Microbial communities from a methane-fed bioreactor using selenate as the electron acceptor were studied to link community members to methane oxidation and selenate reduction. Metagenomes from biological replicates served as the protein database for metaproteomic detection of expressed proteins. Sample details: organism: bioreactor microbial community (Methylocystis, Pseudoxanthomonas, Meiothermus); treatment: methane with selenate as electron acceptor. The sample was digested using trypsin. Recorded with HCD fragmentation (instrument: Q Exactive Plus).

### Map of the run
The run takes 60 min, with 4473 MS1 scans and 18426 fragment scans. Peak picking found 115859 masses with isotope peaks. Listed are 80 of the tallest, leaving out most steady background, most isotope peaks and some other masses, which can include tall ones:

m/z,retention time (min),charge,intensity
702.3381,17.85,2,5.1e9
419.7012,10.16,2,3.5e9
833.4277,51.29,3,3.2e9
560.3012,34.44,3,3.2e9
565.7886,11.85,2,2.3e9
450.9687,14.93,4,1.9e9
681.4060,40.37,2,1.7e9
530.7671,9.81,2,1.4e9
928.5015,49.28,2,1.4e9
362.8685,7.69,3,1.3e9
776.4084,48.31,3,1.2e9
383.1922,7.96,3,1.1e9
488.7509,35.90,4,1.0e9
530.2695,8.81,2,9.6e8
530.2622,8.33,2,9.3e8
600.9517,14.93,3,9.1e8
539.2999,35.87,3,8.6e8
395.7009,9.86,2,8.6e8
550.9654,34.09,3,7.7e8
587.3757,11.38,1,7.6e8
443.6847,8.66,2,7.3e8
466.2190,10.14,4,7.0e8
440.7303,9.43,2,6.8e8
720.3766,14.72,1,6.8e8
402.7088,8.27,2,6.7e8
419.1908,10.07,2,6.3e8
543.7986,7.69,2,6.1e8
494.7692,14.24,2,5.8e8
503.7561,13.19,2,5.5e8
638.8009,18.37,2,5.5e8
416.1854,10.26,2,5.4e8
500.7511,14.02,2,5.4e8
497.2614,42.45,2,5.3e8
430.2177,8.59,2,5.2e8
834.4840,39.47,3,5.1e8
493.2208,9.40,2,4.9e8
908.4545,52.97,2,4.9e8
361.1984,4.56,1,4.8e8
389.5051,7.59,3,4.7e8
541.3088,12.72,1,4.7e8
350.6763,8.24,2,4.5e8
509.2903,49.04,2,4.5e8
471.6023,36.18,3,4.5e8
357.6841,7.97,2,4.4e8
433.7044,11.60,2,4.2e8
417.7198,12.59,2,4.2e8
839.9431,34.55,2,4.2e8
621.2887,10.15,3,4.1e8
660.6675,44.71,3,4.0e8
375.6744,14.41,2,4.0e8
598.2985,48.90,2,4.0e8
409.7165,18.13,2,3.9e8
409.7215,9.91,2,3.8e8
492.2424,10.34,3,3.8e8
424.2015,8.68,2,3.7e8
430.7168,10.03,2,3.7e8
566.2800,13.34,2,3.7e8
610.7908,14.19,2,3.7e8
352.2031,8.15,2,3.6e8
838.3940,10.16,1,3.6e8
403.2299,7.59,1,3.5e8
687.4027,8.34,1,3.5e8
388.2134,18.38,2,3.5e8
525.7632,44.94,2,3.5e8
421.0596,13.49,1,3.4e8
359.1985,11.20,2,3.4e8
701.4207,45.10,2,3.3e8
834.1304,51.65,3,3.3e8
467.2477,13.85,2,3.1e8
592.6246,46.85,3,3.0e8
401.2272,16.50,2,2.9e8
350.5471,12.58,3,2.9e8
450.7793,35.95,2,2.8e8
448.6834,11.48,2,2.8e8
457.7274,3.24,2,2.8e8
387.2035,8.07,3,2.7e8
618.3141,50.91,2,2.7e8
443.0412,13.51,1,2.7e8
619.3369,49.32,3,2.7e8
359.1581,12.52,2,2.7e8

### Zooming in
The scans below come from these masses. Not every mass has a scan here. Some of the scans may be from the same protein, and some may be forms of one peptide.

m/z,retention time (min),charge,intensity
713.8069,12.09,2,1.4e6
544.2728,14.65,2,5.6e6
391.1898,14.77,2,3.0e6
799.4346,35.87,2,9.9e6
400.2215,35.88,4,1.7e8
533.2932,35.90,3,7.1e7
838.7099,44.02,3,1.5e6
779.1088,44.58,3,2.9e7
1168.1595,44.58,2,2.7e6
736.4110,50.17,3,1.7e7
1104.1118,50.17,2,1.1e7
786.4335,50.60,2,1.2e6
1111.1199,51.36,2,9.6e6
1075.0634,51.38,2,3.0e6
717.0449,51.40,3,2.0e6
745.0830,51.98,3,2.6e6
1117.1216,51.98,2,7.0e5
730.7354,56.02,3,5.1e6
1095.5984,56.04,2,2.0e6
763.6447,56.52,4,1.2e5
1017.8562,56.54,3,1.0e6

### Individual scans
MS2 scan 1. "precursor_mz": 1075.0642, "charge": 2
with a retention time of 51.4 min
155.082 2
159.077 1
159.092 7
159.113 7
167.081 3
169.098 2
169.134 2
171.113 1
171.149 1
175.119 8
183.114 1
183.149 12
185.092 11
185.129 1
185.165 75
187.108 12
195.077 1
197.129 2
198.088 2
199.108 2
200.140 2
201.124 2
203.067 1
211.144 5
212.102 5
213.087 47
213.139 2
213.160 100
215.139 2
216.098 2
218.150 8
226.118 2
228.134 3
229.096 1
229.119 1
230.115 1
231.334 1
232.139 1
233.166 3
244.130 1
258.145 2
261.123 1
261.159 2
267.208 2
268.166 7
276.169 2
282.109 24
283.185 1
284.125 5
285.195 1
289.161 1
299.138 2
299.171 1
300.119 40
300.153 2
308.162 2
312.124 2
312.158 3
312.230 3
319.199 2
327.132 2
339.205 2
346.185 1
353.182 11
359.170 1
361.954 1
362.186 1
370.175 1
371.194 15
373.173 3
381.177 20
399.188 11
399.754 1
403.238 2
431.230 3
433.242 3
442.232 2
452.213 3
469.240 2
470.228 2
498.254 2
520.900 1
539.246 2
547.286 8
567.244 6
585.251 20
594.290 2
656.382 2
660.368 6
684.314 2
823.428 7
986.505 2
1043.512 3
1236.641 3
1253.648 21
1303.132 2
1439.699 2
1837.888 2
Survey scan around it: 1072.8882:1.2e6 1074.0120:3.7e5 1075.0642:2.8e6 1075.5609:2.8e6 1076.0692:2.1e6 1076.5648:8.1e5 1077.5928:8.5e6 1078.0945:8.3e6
Likeliest peptide: IVVPDSVADPLGYYLNNTAK
How sure: confident, 99%
Competing matches: none
Annotated peaks: {"218.150": "y2 +AK", "319.199": "y3 +T", "433.242": "y4 +N", "547.286": "y5 +N", "660.368": "y6 +L", "823.428": "y7 +Y", "986.505": "y8 +Y", "1043.512": "y9 +G", "1253.648": "y11 +PL", "1439.699": "y13 +AD", "1837.888": "y17", "213.160": "b2 +IV", "312.230": "b3 +V", "200.140": "y2-H2O", "201.124": "y2-NH3", "1236.641": "y11-NH3", "185.165": "a2", "258.145": "internal-SVA", "268.166": "internal-PLG", "282.109": "internal-PDS-H2O", "284.125": "internal-ADP", "300.119": "internal-PDS", "312.158": "internal-VPD", "373.173": "internal-DSVA", "399.188": "internal-VPDS", "431.230": "internal-PLGY", "470.228": "internal-PDSVA", "585.251": "internal-PDSVAD", "594.290": "internal-PLGYY"}

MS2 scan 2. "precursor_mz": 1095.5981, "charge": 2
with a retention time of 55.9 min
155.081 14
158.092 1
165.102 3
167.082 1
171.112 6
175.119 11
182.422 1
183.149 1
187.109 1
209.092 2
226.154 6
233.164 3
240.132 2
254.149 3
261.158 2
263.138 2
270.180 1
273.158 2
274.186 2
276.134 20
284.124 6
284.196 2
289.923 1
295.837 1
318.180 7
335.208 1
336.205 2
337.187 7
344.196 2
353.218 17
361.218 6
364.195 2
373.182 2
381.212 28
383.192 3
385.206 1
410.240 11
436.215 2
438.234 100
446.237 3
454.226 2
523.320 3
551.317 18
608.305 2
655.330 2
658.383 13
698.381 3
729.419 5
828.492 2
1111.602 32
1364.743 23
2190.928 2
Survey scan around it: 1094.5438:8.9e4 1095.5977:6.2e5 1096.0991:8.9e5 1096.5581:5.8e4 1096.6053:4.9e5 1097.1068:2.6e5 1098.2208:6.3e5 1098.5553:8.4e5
Likeliest peptide: [Gln->pyro-Glu]-QGVIGLFQPGVPGEVAPSLSVR
How sure: confident, 99%
Competing matches: none
Annotated peaks: {"175.119": "y1 +R", "274.186": "y2 +V", "361.218": "y3 +S", "658.383": "y6 +PSL", "729.419": "y7 +A", "828.492": "y8 +V", "1111.602": "y11 +PGE", "1364.743": "y14 +PGV", "381.212": "b4", "438.234": "b5 +G", "551.317": "b6 +L", "698.381": "b7 +F", "158.092": "y1-NH3", "344.196": "y3-NH3", "240.132": "a3", "353.218": "a4", "410.240": "a5", "523.320": "a6", "155.081": "internal-PG", "171.112": "internal-IG", "233.164": "internal-LF-CO", "254.149": "internal-PGV", "261.158": "internal-LF", "270.180": "internal-GVI", "276.134": "internal-FQ", "284.124": "internal-PGE", "284.196": "internal-IGL", "318.180": "internal-GLF", "383.192": "internal-VPGE", "385.206": "internal-PSLS", "446.237": "internal-GLFQ", "454.226": "internal-PGEVA"}

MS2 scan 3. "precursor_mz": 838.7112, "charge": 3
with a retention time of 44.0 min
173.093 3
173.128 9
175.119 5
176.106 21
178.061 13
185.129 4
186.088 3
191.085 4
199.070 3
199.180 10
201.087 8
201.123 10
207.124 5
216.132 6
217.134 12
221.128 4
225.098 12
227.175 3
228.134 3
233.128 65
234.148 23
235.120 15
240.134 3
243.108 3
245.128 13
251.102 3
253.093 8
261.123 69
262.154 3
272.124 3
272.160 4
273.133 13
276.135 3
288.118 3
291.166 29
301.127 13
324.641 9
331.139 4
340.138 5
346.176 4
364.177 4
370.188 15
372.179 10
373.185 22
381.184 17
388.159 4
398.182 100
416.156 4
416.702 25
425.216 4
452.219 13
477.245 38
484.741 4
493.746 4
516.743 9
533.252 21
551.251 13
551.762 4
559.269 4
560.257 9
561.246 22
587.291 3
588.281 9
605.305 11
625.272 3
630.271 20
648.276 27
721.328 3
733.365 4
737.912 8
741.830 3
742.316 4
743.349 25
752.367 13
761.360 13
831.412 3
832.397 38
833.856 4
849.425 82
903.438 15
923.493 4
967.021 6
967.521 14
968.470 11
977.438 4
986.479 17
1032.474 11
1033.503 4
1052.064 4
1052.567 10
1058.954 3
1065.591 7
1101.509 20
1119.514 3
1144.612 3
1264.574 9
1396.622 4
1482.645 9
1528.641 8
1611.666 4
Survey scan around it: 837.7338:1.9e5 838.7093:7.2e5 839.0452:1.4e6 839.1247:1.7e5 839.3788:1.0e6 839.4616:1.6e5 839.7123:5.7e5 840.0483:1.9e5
Likeliest peptide: unassigned

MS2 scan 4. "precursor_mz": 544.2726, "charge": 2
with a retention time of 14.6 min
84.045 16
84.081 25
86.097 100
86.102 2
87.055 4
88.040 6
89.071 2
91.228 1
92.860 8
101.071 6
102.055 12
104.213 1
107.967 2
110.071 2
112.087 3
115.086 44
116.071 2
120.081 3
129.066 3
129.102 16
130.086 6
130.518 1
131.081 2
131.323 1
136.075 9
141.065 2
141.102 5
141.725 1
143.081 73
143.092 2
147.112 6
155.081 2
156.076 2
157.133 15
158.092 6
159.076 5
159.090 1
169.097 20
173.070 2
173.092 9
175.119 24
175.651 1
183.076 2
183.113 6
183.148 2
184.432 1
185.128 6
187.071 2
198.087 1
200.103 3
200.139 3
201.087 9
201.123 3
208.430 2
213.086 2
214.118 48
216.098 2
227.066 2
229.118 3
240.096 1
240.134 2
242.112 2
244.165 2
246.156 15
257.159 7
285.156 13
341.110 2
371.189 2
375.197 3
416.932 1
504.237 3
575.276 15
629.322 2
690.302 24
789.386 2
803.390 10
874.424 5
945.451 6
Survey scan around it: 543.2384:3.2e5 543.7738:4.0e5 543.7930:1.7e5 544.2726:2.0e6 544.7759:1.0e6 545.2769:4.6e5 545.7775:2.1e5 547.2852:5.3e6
Likeliest peptide: AAAAIDAEEAR
How sure: confident, 99%
Competing matches: none
Annotated peaks: {"175.119": "y1 +R", "246.156": "y2 +A", "375.197": "y3 +E", "504.237": "y4 +E", "575.276": "y5 +A", "690.302": "y6 +D", "803.390": "y7 +I", "874.424": "y8 +A", "945.451": "y9 +A", "143.081": "b2 +AA", "214.118": "b3 +A", "285.156": "b4 +A", "158.092": "y1-NH3", "115.086": "a2", "257.159": "a4", "157.133": "internal-AI-CO", "159.076": "internal-DA-CO", "173.092": "internal-AE-CO", "183.076": "internal-AE-H2O", "185.128": "internal-AI", "187.071": "internal-DA", "201.087": "internal-AE", "201.123": "internal-ID-CO", "229.118": "internal-ID", "371.189": "internal-AAID", "84.045": "Imm-E-H2O", "86.097": "Imm-L/I", "88.040": "Imm-D", "102.055": "Imm-E", "112.087": "Imm-R-NH3"}

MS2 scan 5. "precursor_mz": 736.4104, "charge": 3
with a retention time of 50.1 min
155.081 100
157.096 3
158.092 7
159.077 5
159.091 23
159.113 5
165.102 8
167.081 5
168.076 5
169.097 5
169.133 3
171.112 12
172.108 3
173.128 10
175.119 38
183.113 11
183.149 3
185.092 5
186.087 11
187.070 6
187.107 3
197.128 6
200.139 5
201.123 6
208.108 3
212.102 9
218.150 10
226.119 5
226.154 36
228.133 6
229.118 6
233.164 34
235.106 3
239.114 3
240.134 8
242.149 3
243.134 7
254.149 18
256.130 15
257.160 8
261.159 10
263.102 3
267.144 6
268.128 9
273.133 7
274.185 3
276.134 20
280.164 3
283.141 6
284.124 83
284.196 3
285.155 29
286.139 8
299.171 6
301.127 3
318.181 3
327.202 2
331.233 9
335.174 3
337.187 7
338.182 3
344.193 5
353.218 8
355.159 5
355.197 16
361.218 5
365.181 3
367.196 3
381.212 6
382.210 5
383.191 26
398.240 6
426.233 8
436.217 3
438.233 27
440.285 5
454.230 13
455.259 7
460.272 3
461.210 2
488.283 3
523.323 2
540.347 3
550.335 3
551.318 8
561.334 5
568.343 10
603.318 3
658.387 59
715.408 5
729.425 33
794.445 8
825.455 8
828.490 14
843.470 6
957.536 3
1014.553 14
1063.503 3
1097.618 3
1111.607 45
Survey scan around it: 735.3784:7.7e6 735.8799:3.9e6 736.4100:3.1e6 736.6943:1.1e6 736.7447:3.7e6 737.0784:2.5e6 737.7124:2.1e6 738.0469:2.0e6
Relative to scan 2, this peptide measures about 17.03 Da heavier. Recurring here: that scan's y1, y2, y3, y6, y7, y8 and y11. Moved by the same mass: scan 2's b4 to 398.240, b5 to 455.259, b6 to 568.343, b7 to 715.408.
Likeliest peptide: QGVIGLFQPGVPGEVAPSLSVR
How sure: confident, 99%
Competing matches: none
Annotated peaks: {"175.119": "y1 +R", "274.185": "y2 +V", "361.218": "y3 +S", "561.334": "y5 +SL", "658.387": "y6 +P", "729.425": "y7 +A", "828.490": "y8 +V", "957.536": "y9 +E", "1014.553": "y10 +G", "1111.607": "y11 +P", "186.087": "b2 +QG", "285.155": "b3 +V", "398.240": "b4 +I", "455.259": "b5 +G", "568.343": "b6 +L", "715.408": "b7 +F", "843.470": "b8 +Q", "344.193": "y3-NH3", "172.108": "y3-H2O++", "168.076": "b2-H2O", "267.144": "b3-H2O", "268.128": "b3-NH3", "381.212": "b4-NH3", "438.233": "b5-NH3", "550.335": "b6-H2O", "551.318": "b6-NH3", "825.455": "b8-H2O", "158.092": "a2", "257.160": "a3", "540.347": "a6", "254.149": "internal-PGV", "256.130": "internal-APS", "283.141": "internal-QPG", "284.124": "internal-PGE", "284.196": "internal-IGL", "286.139": "internal-GEV", "318.181": "internal-GLF", "327.202": "internal-GVIG", "355.197": "internal-VAPS", "382.210": "internal-QPGV", "383.191": "internal-VPGE", "454.230": "internal-PGEVA"}

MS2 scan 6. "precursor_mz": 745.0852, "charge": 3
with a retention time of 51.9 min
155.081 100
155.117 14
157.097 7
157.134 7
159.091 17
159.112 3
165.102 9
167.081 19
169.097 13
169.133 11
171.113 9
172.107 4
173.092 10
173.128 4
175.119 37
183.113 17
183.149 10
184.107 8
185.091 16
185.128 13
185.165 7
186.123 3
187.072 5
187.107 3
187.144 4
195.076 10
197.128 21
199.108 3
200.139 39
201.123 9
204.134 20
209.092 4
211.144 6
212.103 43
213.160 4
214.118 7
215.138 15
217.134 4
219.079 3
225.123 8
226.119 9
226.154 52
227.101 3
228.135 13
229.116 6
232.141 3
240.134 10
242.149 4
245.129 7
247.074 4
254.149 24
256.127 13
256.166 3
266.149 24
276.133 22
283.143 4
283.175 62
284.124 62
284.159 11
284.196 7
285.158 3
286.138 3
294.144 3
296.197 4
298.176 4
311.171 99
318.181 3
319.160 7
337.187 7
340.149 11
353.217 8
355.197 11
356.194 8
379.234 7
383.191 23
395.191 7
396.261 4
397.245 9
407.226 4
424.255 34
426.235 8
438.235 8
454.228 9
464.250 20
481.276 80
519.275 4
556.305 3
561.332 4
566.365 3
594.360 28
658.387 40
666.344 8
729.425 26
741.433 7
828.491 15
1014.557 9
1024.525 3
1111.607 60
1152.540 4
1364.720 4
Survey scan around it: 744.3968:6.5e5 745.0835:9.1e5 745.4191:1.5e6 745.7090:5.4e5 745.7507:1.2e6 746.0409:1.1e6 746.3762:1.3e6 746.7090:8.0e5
Compared with scan 5, this peptide measures about 26.02 Da heavier. Recurring here: that scan's y1, y5, y6, y7, y8, y10 and y11. Moved by the same mass: that scan's b3 to 311.171, b4 to 424.255, b5 to 481.276, b6 to 594.360, b7 to 741.433.
Likeliest peptide: [Delta:H(2)C(2)]-QGVIGLFQPGVPGEVAPSLSVR
How sure: fairly confident, 90%
Competing matches: none
Annotated peaks: {"175.119": "y1 +R", "561.332": "y5", "658.387": "y6 +P", "729.425": "y7 +A", "828.491": "y8 +V", "1014.557": "y10 +GE", "1111.607": "y11 +P", "556.305": "y11++", "155.081": "b1 +[Delta:H(2)C(2)]-Q", "212.103": "b2 +G", "311.171": "b3 +V", "424.255": "b4 +I", "481.276": "b5 +G", "594.360": "b6 +L", "741.433": "b7 +F", "172.107": "y3-H2O++", "195.076": "b2-NH3", "294.144": "b3-NH3", "407.226": "b4-NH3", "464.250": "b5-NH3", "184.107": "a2", "283.175": "a3", "396.261": "a4", "566.365": "a6", "157.097": "internal-GV", "159.112": "internal-SV-CO", "167.081": "internal-PS-H2O", "169.097": "internal-AP", "169.133": "internal-VP-CO", "171.113": "internal-IG", "173.128": "internal-SL-CO", "183.113": "internal-SL-H2O", "185.091": "internal-PS", "185.165": "internal-VI-CO", "187.072": "internal-GE", "187.107": "internal-SV", "197.128": "internal-VP", "201.123": "internal-SL", "213.160": "internal-VI", "226.119": "internal-QP", "229.116": "internal-EV", "254.149": "internal-PGV", "256.127": "internal-APS", "276.133": "internal-FQ", "284.124": "internal-PGE", "284.196": "internal-IGL", "286.138": "internal-GEV", "298.176": "internal-PSL", "318.181": "internal-GLF", "355.197": "internal-VAPS", "383.191": "internal-VPGE", "454.228": "internal-PGEVA"}

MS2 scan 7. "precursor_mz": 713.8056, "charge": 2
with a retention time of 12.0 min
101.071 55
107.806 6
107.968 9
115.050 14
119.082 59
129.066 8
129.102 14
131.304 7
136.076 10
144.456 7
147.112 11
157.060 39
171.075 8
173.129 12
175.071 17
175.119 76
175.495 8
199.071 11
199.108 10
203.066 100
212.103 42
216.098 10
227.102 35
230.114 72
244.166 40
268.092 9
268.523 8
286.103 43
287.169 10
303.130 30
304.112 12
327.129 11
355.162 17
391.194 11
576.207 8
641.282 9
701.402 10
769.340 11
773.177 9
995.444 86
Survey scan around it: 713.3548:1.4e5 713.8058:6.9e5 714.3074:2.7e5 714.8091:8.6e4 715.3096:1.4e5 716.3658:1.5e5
Likeliest peptide: SDTQPEQSYSER
How sure: confident, 99%
Competing matches: none
Annotated peaks: {"175.119": "y1 +R", "391.194": "y3 +SE", "641.282": "y5 +SY", "769.340": "y6 +Q", "995.444": "y8 +PE", "203.066": "b2 +SD", "304.112": "b3 +T", "286.103": "b3-H2O", "175.071": "a2", "355.162": "internal-QPE", "101.071": "Imm-Q", "136.076": "Imm-Y"}

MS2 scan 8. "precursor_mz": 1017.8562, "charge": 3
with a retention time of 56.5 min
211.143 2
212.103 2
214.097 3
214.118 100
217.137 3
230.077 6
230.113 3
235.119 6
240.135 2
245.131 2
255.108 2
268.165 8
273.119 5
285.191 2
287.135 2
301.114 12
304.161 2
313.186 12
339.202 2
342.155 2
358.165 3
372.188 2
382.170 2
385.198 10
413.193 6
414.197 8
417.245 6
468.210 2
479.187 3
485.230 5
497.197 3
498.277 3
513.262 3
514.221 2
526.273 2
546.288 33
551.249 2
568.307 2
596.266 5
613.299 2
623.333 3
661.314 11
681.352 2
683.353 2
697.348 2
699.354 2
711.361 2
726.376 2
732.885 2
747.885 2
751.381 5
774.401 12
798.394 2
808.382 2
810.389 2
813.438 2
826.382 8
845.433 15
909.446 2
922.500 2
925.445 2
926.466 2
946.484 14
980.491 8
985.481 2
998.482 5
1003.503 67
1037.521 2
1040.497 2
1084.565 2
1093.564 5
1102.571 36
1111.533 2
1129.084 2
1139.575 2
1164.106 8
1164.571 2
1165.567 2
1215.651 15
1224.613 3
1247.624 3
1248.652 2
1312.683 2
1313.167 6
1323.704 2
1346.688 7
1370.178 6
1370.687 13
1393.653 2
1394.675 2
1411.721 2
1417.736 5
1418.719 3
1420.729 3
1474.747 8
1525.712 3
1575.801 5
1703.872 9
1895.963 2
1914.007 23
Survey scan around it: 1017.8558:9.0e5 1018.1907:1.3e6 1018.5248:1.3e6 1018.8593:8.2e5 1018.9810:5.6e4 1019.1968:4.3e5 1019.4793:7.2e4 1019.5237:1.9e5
Likeliest peptide: VNVN[Deamidated]GGAIAMGHPLGATGAMLLGTALDELER picked at isotope +2
How sure: fairly confident, 90%
Competing matches: none
Annotated peaks: {"304.161": "y2 +ER", "417.245": "y3 +L", "546.288": "y4 +E", "661.314": "y5 +D", "774.401": "y6 +L", "845.433": "y7 +A", "946.484": "y8 +T", "1003.503": "y9 +G", "1418.719": "y29++", "214.118": "b2 +VN", "313.186": "b3 +V", "485.230": "b5 +N[Deamidated]G", "613.299": "b7 +GA", "726.376": "b8 +I", "985.481": "b11 +AMG", "287.135": "y2-NH3", "468.210": "b5-NH3", "596.266": "b7-NH3", "285.191": "a3", "211.143": "internal-PL", "212.103": "internal-GAT-H2O", "217.137": "internal-ML-CO", "230.077": "internal-N[Deamidated]GG", "230.113": "internal-GAT", "235.119": "internal-HP", "245.131": "internal-ML", "268.165": "internal-PLG", "301.114": "internal-N[Deamidated]GGA", "339.202": "internal-PLGA"}

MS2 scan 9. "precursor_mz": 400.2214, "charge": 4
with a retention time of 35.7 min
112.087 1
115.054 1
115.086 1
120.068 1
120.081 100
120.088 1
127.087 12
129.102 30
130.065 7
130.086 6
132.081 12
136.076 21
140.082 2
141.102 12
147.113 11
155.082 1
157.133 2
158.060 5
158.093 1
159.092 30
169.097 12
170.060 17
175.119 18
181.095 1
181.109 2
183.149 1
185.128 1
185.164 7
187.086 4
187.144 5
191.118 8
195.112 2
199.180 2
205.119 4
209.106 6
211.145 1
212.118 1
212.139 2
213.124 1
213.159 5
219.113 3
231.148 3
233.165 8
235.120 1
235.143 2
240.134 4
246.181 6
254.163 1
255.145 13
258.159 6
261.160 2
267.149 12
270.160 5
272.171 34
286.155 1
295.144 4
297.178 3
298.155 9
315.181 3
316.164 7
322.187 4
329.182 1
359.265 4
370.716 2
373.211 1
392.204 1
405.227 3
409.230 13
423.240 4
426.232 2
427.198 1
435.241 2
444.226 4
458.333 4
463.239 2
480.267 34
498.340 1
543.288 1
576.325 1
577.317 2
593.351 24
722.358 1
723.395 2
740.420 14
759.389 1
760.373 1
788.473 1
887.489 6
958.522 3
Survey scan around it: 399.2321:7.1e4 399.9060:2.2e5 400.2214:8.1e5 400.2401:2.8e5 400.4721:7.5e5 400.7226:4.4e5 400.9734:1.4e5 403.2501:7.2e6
Likeliest peptide: VWKEPAFFLAHPR
How sure: confident, 99%
Competing matches: none
Annotated peaks: {"175.119": "y1 +R", "272.171": "y2 +P", "409.230": "y3 +H", "205.119": "y3++", "480.267": "y4 +A", "593.351": "y5 +L", "297.178": "y5++", "740.420": "y6 +F", "370.716": "y6++", "887.489": "y7 +F", "958.522": "y8 +A", "286.155": "b2 +VW", "543.288": "b4 +KE", "158.093": "y1-NH3", "254.163": "y2-H2O", "255.145": "y2-NH3", "392.204": "y3-NH3", "463.239": "y4-NH3", "576.325": "y5-NH3", "723.395": "y6-NH3", "258.159": "a2", "141.102": "internal-PA-CO", "157.133": "internal-LA-CO", "169.097": "internal-PA", "185.128": "internal-LA", "191.118": "internal-AF-CO", "219.113": "internal-AF", "233.165": "internal-FL-CO", "235.120": "internal-HP", "261.160": "internal-FL", "267.149": "internal-FF-CO", "295.144": "internal-FF", "315.181": "internal-WK", "316.164": "internal-PAF", "322.187": "internal-LAH", "426.232": "internal-KEPA", "444.226": "internal-WKE", "112.087": "Imm-R-NH3", "120.081": "Imm-F", "159.092": "Imm-W"}

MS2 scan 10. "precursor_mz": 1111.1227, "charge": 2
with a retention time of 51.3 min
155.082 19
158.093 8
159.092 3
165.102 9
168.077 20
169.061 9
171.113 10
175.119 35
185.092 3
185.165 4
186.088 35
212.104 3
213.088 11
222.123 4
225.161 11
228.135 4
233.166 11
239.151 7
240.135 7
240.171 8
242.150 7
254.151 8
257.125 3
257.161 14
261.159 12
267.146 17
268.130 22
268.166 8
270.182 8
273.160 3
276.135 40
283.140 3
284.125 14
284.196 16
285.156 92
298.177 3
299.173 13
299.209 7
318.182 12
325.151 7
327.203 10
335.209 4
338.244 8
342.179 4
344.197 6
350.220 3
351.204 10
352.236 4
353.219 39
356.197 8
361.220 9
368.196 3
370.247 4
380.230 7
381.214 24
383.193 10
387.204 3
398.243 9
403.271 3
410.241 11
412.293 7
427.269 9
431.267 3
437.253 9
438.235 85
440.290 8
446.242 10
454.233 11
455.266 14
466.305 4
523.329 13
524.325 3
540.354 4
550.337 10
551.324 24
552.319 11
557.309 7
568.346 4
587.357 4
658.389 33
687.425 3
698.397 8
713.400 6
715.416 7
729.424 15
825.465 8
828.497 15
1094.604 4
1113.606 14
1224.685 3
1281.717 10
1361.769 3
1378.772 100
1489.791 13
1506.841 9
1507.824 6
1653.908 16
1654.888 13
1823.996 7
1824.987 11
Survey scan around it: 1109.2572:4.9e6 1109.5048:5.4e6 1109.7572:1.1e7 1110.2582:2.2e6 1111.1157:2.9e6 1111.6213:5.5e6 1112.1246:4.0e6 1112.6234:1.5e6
Compared with scan 5, the neutral mass is about 14.02 Da heavier. The peaks in common include that scan's b5, b6, b7, y1, y3, y6, y7 and y8.
Likeliest peptide: QGVIGLFQPGVPGE[Methyl]VAPSLSVR
How sure: leaning, 80%
Competing matches: none
Annotated peaks: {"175.119": "y1 +R", "361.220": "y3 +SV", "658.389": "y6 +PSL", "729.424": "y7 +A", "828.497": "y8 +V", "1224.685": "y12", "1281.717": "y13 +G", "1378.772": "y14 +P", "1506.841": "y15 +Q", "1653.908": "y16 +F", "1823.996": "y18 +GL", "186.088": "b2 +QG", "285.156": "b3 +V", "398.243": "b4 +I", "455.266": "b5 +G", "568.346": "b6 +L", "715.416": "b7 +F", "344.197": "y3-NH3", "1489.791": "y15-NH3", "168.077": "b2-H2O", "169.061": "b2-NH3", "267.146": "b3-H2O", "268.130": "b3-NH3", "380.230": "b4-H2O", "381.214": "b4-NH3", "437.253": "b5-H2O", "438.235": "b5-NH3", "550.337": "b6-H2O", "551.324": "b6-NH3", "698.397": "b7-NH3", "825.465": "b8-H2O", "158.093": "a2", "257.161": "a3", "370.247": "a4", "427.269": "a5", "540.354": "a6", "687.425": "a7", "155.082": "internal-PG", "171.113": "internal-IG", "185.092": "internal-PS", "233.166": "internal-LF-CO", "254.151": "internal-PGV", "261.159": "internal-LF", "268.166": "internal-VAP", "270.182": "internal-GVI", "276.135": "internal-FQ", "283.140": "internal-QPG", "284.196": "internal-IGL", "298.177": "internal-PSL", "318.182": "internal-GLF", "327.203": "internal-GVIG", "351.204": "internal-PGVP", "431.267": "internal-IGLF", "446.242": "internal-GLFQ", "1824.987": "y18 iso1"}

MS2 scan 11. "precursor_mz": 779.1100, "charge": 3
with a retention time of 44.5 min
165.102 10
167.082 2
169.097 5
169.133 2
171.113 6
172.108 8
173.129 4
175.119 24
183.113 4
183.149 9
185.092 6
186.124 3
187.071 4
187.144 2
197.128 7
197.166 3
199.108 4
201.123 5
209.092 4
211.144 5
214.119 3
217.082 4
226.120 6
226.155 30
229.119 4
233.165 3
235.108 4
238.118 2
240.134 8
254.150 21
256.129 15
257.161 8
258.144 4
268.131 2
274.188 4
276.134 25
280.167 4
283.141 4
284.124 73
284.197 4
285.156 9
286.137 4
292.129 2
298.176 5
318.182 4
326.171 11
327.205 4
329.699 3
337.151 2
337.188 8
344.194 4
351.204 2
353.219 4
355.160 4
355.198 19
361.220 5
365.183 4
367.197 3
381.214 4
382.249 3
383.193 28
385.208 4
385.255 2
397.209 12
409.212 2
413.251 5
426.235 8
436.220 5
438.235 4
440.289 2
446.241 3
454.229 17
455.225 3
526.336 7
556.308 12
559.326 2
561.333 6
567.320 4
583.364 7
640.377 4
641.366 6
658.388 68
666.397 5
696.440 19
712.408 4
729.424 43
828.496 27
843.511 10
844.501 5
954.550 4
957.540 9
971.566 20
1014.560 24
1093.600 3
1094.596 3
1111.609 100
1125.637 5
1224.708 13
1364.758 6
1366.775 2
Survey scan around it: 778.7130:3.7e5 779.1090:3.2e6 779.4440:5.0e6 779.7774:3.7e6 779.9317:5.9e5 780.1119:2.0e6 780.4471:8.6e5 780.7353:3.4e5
Compared with scan 5, this peptide measures about 128.10 Da heavier. Recurring here: that scan's y3, y5, y6, y7, y8, y9, y10 and y11. Moved by the same mass: that scan's b3 to 413.251 (b4 here), b4 to 526.336 (b5 here), b5 to 583.364 (b6 here), b6 to 696.440 (b7 here), b7 to 843.511 (b8 here).
Likeliest peptide: KQGVIGLFQPGVPGEVAPSLSVR
How sure: confident, 99%
Competing matches: none
Annotated peaks: {"175.119": "y1 +R", "274.188": "y2 +V", "361.220": "y3 +S", "561.333": "y5 +SL", "658.388": "y6 +P", "329.699": "y6++", "729.424": "y7 +A", "828.496": "y8 +V", "957.540": "y9 +E", "1014.560": "y10 +G", "1111.609": "y11 +P", "556.308": "y11++", "1364.758": "y14 +PGV", "257.161": "b2 +KQ", "413.251": "b4 +GV", "526.336": "b5 +I", "583.364": "b6 +G", "696.440": "b7 +L", "843.511": "b8 +F", "971.566": "b9 +Q", "1125.637": "b11 +PG", "1224.708": "b12 +V", "344.194": "y3-NH3", "172.108": "y3-H2O++", "640.377": "y6-H2O", "641.366": "y6-NH3", "712.408": "y7-NH3", "1093.600": "y11-H2O", "1094.596": "y11-NH3", "240.134": "b2-NH3", "954.550": "b9-NH3", "385.255": "a4", "167.082": "internal-PS-H2O", "169.097": "internal-AP", "169.133": "internal-VP-CO", "171.113": "internal-IG", "173.129": "internal-SL-CO", "183.113": "internal-SL-H2O", "185.092": "internal-PS", "187.071": "internal-GE", "197.128": "internal-VP", "201.123": "internal-SL", "226.120": "internal-QP", "229.119": "internal-EV", "238.118": "internal-APS-H2O", "254.150": "internal-PGV", "256.129": "internal-APS", "276.134": "internal-FQ", "280.167": "internal-PSL-H2O", "283.141": "internal-QPG", "284.124": "internal-PGE", "284.197": "internal-IGL", "285.156": "internal-QGV", "298.176": "internal-PSL", "318.182": "internal-GLF", "327.205": "internal-GVIG", "351.204": "internal-PGVP", "355.198": "internal-VAPS", "383.193": "internal-VPGE", "385.208": "internal-PSLS", "397.209": "internal-EVAP", "446.241": "internal-GLFQ", "454.229": "internal-PGEVA"}

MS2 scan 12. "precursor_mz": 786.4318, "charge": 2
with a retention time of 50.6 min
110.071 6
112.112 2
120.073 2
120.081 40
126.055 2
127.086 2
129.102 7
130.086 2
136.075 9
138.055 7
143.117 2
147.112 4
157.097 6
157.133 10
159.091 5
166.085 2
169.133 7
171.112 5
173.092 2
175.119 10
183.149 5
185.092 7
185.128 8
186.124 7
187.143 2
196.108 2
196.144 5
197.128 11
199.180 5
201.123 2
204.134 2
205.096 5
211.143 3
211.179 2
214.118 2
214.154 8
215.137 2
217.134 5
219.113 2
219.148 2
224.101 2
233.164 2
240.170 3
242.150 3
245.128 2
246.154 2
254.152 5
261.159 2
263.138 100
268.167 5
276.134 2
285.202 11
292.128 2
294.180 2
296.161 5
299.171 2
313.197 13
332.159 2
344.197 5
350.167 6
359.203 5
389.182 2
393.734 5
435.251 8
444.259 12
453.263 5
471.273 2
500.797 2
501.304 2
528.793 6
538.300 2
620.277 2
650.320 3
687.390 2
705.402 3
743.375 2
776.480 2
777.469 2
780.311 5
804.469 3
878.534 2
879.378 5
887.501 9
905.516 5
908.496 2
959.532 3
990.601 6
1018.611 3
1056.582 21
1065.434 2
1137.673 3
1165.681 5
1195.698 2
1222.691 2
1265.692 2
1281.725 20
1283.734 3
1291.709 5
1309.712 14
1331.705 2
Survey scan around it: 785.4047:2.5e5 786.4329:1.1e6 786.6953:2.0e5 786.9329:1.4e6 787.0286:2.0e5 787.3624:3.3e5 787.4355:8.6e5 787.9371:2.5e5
Likeliest peptide: RGVPPPTVTLFGSPF
How sure: confident, 99%
Competing matches: none
Annotated peaks: {"166.085": "y1 +F", "263.138": "y2 +P", "350.167": "y3 +S", "313.197": "b3 +RGV", "705.402": "b7", "804.469": "b8 +V", "905.516": "b9 +T", "453.263": "b9++", "1018.611": "b10 +L", "1222.691": "b12 +FG", "1309.712": "b13 +S", "245.128": "y2-H2O", "332.159": "y3-H2O", "389.182": "y4-H2O", "687.390": "b7-H2O", "344.197": "b7-H2O++", "393.734": "b8-H2O++", "887.501": "b9-H2O", "444.259": "b9-H2O++", "500.797": "b10-H2O++", "1291.709": "b13-H2O", "285.202": "a3", "776.480": "a8", "990.601": "a10", "1281.725": "a13", "129.102": "internal-GV-CO", "157.097": "internal-GV", "169.133": "internal-VP-CO", "185.092": "internal-SP", "187.143": "internal-TL-CO", "197.128": "internal-VP", "201.123": "internal-TV", "205.096": "internal-FG", "215.137": "internal-TL", "233.164": "internal-LF-CO", "261.159": "internal-LF", "292.128": "internal-FGS", "294.180": "internal-VPP", "296.161": "internal-PPT", "120.081": "Imm-F"}

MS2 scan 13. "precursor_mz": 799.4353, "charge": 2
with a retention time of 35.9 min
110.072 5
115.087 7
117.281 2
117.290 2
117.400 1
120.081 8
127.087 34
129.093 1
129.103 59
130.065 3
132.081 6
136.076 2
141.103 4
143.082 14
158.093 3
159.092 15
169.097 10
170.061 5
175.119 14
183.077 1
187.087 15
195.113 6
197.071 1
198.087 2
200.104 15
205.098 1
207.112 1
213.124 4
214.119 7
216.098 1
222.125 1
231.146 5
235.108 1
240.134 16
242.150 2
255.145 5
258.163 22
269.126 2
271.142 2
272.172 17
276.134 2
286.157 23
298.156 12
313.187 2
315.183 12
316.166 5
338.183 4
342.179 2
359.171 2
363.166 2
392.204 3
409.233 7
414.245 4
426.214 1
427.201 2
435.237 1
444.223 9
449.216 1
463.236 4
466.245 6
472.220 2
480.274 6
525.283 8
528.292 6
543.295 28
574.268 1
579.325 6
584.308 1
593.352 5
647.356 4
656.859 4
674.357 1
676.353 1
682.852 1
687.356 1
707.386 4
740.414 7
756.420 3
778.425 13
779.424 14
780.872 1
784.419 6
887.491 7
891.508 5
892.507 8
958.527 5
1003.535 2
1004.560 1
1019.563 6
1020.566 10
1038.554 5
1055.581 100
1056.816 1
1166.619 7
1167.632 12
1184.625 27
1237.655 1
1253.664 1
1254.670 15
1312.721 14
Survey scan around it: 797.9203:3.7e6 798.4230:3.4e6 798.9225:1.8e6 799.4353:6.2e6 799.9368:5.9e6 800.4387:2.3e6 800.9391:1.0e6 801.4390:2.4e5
The same neutral mass as scan 9, in a different charge state and at about the same time. Recurring here: scan 9's y1, y2, y3, y4, y5, y6, y7 and y8.
Likeliest peptide: VWKEPAFFLAHPR
How sure: confident, 99%
Competing matches: none
Annotated peaks: {"175.119": "y1 +R", "272.172": "y2 +P", "409.233": "y3 +H", "480.274": "y4 +A", "593.352": "y5 +L", "740.414": "y6 +F", "887.491": "y7 +F", "958.527": "y8 +A", "1055.581": "y9 +P", "528.292": "y9++", "1184.625": "y10 +E", "1312.721": "y11 +K", "656.859": "y11++", "286.157": "b2 +VW", "414.245": "b3 +K", "543.295": "b4 +E", "158.093": "y1-NH3", "255.145": "y2-NH3", "392.204": "y3-NH3", "463.236": "y4-NH3", "1038.554": "y9-NH3", "1166.619": "y10-H2O", "584.308": "y10-NH3++", "525.283": "b4-H2O", "258.163": "a2", "141.103": "internal-PA-CO", "169.097": "internal-PA", "315.183": "internal-WK", "316.166": "internal-PAF", "426.214": "internal-WKE-H2O", "444.223": "internal-WKE", "647.356": "internal-PAFFLA", "110.072": "Imm-H", "120.081": "Imm-F", "159.092": "Imm-W"}

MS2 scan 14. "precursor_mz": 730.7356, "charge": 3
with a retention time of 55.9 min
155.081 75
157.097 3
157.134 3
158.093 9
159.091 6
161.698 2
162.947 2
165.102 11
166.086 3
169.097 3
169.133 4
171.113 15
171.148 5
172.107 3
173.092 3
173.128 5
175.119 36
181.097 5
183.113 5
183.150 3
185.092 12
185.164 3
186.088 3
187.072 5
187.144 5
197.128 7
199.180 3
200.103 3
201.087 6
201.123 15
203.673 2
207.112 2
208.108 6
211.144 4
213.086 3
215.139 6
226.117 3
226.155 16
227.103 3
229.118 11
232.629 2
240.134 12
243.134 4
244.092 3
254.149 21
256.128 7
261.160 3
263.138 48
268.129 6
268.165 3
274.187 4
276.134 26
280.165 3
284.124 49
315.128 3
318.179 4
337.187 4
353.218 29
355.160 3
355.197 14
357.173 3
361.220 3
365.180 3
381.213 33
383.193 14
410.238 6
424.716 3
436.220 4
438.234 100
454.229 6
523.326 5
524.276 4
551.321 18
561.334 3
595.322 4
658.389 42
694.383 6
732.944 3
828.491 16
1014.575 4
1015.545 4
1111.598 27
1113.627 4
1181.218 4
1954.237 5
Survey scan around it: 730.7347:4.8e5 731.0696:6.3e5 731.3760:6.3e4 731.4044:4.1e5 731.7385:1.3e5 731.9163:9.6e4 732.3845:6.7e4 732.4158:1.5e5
Same neutral mass as scan 2, in a different charge state and at about the same time. Shared peaks include scan 2's b5, b6, y1, y2, y3, y6, y8 and y11.
Likeliest peptide: [Gln->pyro-Glu]-QGVIGLFQPGVPGEVAPSLSVR
How sure: confident, 99%
Competing matches: none
Annotated peaks: {"175.119": "y1 +R", "274.187": "y2 +V", "361.220": "y3 +S", "561.334": "y5 +SL", "658.389": "y6 +P", "828.491": "y8 +VA", "1111.598": "y11 +PGE", "268.129": "b3 +[Gln->pyro-Glu]-QGV", "381.213": "b4 +I", "438.234": "b5 +G", "551.321": "b6 +L", "158.093": "y1-NH3", "172.107": "y3-H2O++", "240.134": "a3", "353.218": "a4", "410.238": "a5", "523.326": "a6", "254.149": "internal-PGV", "256.128": "internal-APS", "268.165": "internal-VAP", "284.124": "internal-PGE", "318.179": "internal-GLF", "355.197": "internal-VAPS", "383.193": "internal-VPGE", "454.229": "internal-PGEVA"}

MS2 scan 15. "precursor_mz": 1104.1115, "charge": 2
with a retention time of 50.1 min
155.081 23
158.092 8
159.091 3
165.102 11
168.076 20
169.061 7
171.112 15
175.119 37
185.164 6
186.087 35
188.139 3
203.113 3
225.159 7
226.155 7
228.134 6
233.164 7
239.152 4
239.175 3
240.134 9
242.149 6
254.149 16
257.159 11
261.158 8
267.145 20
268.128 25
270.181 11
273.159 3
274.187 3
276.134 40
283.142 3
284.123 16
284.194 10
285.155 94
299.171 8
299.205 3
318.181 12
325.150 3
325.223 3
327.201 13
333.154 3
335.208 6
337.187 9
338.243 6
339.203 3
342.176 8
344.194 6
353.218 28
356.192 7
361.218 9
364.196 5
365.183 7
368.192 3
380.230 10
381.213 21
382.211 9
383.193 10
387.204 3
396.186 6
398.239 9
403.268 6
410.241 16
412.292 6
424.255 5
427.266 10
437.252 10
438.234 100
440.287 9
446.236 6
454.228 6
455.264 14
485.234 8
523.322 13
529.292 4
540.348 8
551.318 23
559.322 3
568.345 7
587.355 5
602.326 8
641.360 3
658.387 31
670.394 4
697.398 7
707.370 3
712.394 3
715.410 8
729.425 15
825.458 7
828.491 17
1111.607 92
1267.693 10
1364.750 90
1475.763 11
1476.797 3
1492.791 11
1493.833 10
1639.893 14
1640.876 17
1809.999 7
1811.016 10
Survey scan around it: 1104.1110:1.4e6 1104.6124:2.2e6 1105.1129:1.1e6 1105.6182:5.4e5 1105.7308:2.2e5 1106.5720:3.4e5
Same neutral mass as scan 5, in a different charge state and at about the same time. Shared peaks include that scan's b7, y1, y2, y3, y6, y7, y8 and y11.
Likeliest peptide: QGVIGLFQPGVPGEVAPSLSVR
How sure: confident, 99%
Competing matches: none
Annotated peaks: {"175.119": "y1 +R", "274.187": "y2 +V", "361.218": "y3 +S", "658.387": "y6 +PSL", "729.425": "y7 +A", "828.491": "y8 +V", "1111.607": "y11 +PGE", "1267.693": "y13 +GV", "1364.750": "y14 +P", "186.087": "b2 +QG", "285.155": "b3 +V", "398.239": "b4 +I", "455.264": "b5 +G", "568.345": "b6 +L", "715.410": "b7 +F", "344.194": "y3-NH3", "641.360": "y6-NH3", "712.394": "y7-NH3", "168.076": "b2-H2O", "169.061": "b2-NH3", "267.145": "b3-H2O", "268.128": "b3-NH3", "380.230": "b4-H2O", "381.213": "b4-NH3", "437.252": "b5-H2O", "438.234": "b5-NH3", "551.318": "b6-NH3", "697.398": "b7-H2O", "825.458": "b8-H2O", "158.092": "a2", "257.159": "a3", "427.266": "a5", "540.348": "a6", "155.081": "internal-PG", "171.112": "internal-IG", "233.164": "internal-LF-CO", "254.149": "internal-PGV", "261.158": "internal-LF", "270.181": "internal-GVI", "276.134": "internal-FQ", "283.142": "internal-QPG", "284.123": "internal-PGE", "284.194": "internal-IGL", "318.181": "internal-GLF", "327.201": "internal-GVIG", "383.193": "internal-VPGE", "446.236": "internal-GLFQ", "454.228": "internal-PGEVA"}

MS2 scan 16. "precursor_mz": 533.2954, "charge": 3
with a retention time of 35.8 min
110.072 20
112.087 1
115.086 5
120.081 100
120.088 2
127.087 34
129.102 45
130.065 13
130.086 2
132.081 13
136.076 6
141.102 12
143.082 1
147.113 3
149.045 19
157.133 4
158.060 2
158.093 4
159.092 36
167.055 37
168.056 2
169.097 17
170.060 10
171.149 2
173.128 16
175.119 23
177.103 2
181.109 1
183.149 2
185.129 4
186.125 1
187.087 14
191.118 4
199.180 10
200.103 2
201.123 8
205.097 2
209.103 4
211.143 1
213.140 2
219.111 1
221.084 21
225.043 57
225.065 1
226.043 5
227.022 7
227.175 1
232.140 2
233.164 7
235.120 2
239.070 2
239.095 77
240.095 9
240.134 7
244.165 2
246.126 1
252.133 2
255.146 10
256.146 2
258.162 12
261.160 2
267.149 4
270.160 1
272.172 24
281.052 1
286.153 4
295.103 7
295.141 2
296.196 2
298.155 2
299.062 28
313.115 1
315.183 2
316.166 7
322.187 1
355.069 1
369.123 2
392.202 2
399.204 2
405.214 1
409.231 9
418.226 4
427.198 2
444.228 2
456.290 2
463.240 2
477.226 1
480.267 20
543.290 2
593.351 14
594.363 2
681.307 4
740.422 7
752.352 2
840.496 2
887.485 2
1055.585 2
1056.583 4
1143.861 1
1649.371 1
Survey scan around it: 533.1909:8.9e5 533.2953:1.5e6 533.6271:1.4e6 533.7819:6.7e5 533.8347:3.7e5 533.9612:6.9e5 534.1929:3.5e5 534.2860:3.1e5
The same neutral mass as scan 9, at another charge and at about the same time. The peaks in common include scan 9's b4, y1, y2, y3, y4, y5, y6 and y7.
Likeliest peptide: VWKEPAFFLAHPR
How sure: fairly confident, 90%
Competing matches: none
Annotated peaks: {"175.119": "y1 +R", "272.172": "y2 +P", "409.231": "y3 +H", "480.267": "y4 +A", "593.351": "y5 +L", "740.422": "y6 +F", "887.485": "y7 +F", "1055.585": "y9 +PA", "286.153": "b2 +VW", "543.290": "b4 +KE", "158.093": "y1-NH3", "255.146": "y2-NH3", "392.202": "y3-NH3", "463.240": "y4-NH3", "258.162": "a2", "316.166": "internal-PAF", "322.187": "internal-LAH", "110.072": "Imm-H", "112.087": "Imm-R-NH3", "120.081": "Imm-F", "159.092": "Imm-W"}

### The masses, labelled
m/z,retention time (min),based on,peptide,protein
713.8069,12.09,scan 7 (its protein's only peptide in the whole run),SDTQPEQSYSER,CarD-like/TRCF RNAP-interacting domain-containing protein (A0A9W6LRZ6) (rests on one peptide)
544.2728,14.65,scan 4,AAAAIDAEEAR,ffh
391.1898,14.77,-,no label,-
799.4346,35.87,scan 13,VWKEPAFFLAHPR,Type 2A encapsulin shell protein SrpI-like domain-containing protein (A0A9W6GV50)
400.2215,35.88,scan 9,VWKEPAFFLAHPR,Type 2A encapsulin shell protein SrpI-like domain-containing protein (A0A9W6GV50)
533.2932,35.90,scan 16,VWKEPAFFLAHPR,Type 2A encapsulin shell protein SrpI-like domain-containing protein (A0A9W6GV50)
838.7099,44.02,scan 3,no label,-
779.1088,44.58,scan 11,KQGVIGLFQPGVPGEVAPSLSVR,Type 2A encapsulin shell protein SrpI-like domain-containing protein (A0A9W6GV50)
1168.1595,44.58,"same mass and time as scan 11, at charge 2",KQGVIGLFQPGVPGEVAPSLSVR,Type 2A encapsulin shell protein SrpI-like domain-containing protein (A0A9W6GV50)
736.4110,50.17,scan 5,QGVIGLFQPGVPGEVAPSLSVR,Type 2A encapsulin shell protein SrpI-like domain-containing protein (A0A9W6GV50)
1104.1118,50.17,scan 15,QGVIGLFQPGVPGEVAPSLSVR,Type 2A encapsulin shell protein SrpI-like domain-containing protein (A0A9W6GV50)
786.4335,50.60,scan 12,RGVPPPTVTLFGSPF,Type 2A encapsulin shell protein SrpI-like domain-containing protein (A0A9W6GV50)
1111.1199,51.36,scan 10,QGVIGLFQPGVPGE[Methyl]VAPSLSVR (uncertain),"Type 2A encapsulin shell protein SrpI-like domain-containing protein (A0A9W6GV50), if the peptide is right"
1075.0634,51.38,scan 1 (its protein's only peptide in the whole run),IVVPDSVADPLGYYLNNTAK,galE (rests on one peptide)
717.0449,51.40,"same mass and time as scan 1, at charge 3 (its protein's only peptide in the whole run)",IVVPDSVADPLGYYLNNTAK,galE (rests on one peptide)
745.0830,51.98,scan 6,[Delta:H(2)C(2)]-QGVIGLFQPGVPGEVAPSLSVR,Type 2A encapsulin shell protein SrpI-like domain-containing protein (A0A9W6GV50)
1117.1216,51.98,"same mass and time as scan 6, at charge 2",[Delta:H(2)C(2)]-QGVIGLFQPGVPGEVAPSLSVR,Type 2A encapsulin shell protein SrpI-like domain-containing protein (A0A9W6GV50)
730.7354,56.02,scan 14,[Gln->pyro-Glu]-QGVIGLFQPGVPGEVAPSLSVR,Type 2A encapsulin shell protein SrpI-like domain-containing protein (A0A9W6GV50)
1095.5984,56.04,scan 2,[Gln->pyro-Glu]-QGVIGLFQPGVPGEVAPSLSVR,Type 2A encapsulin shell protein SrpI-like domain-containing protein (A0A9W6GV50)
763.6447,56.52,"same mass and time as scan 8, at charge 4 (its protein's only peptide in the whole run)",VNVN[Deamidated]GGAIAMGHPLGATGAMLLGTALDELER picked at isotope +2,Acetyl-CoA acetyltransferase (A0A9W6LT89) (rests on one peptide)
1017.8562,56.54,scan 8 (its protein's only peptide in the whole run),VNVN[Deamidated]GGAIAMGHPLGATGAMLLGTALDELER picked at isotope +2,Acetyl-CoA acetyltransferase (A0A9W6LT89) (rests on one peptide)

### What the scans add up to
- Scans 2, 5, 6, 9, 11, 12, 13, 14, 15 and 16: 4 peptides of Type 2A encapsulin shell protein SrpI-like domain-containing protein (LMG27198_24460, A0A9W6GV50, Methylocystis echinoides). These scans cover residues 175-187, 199-213 and 246-268 of its 315 residues. Scan 10 may belong here too.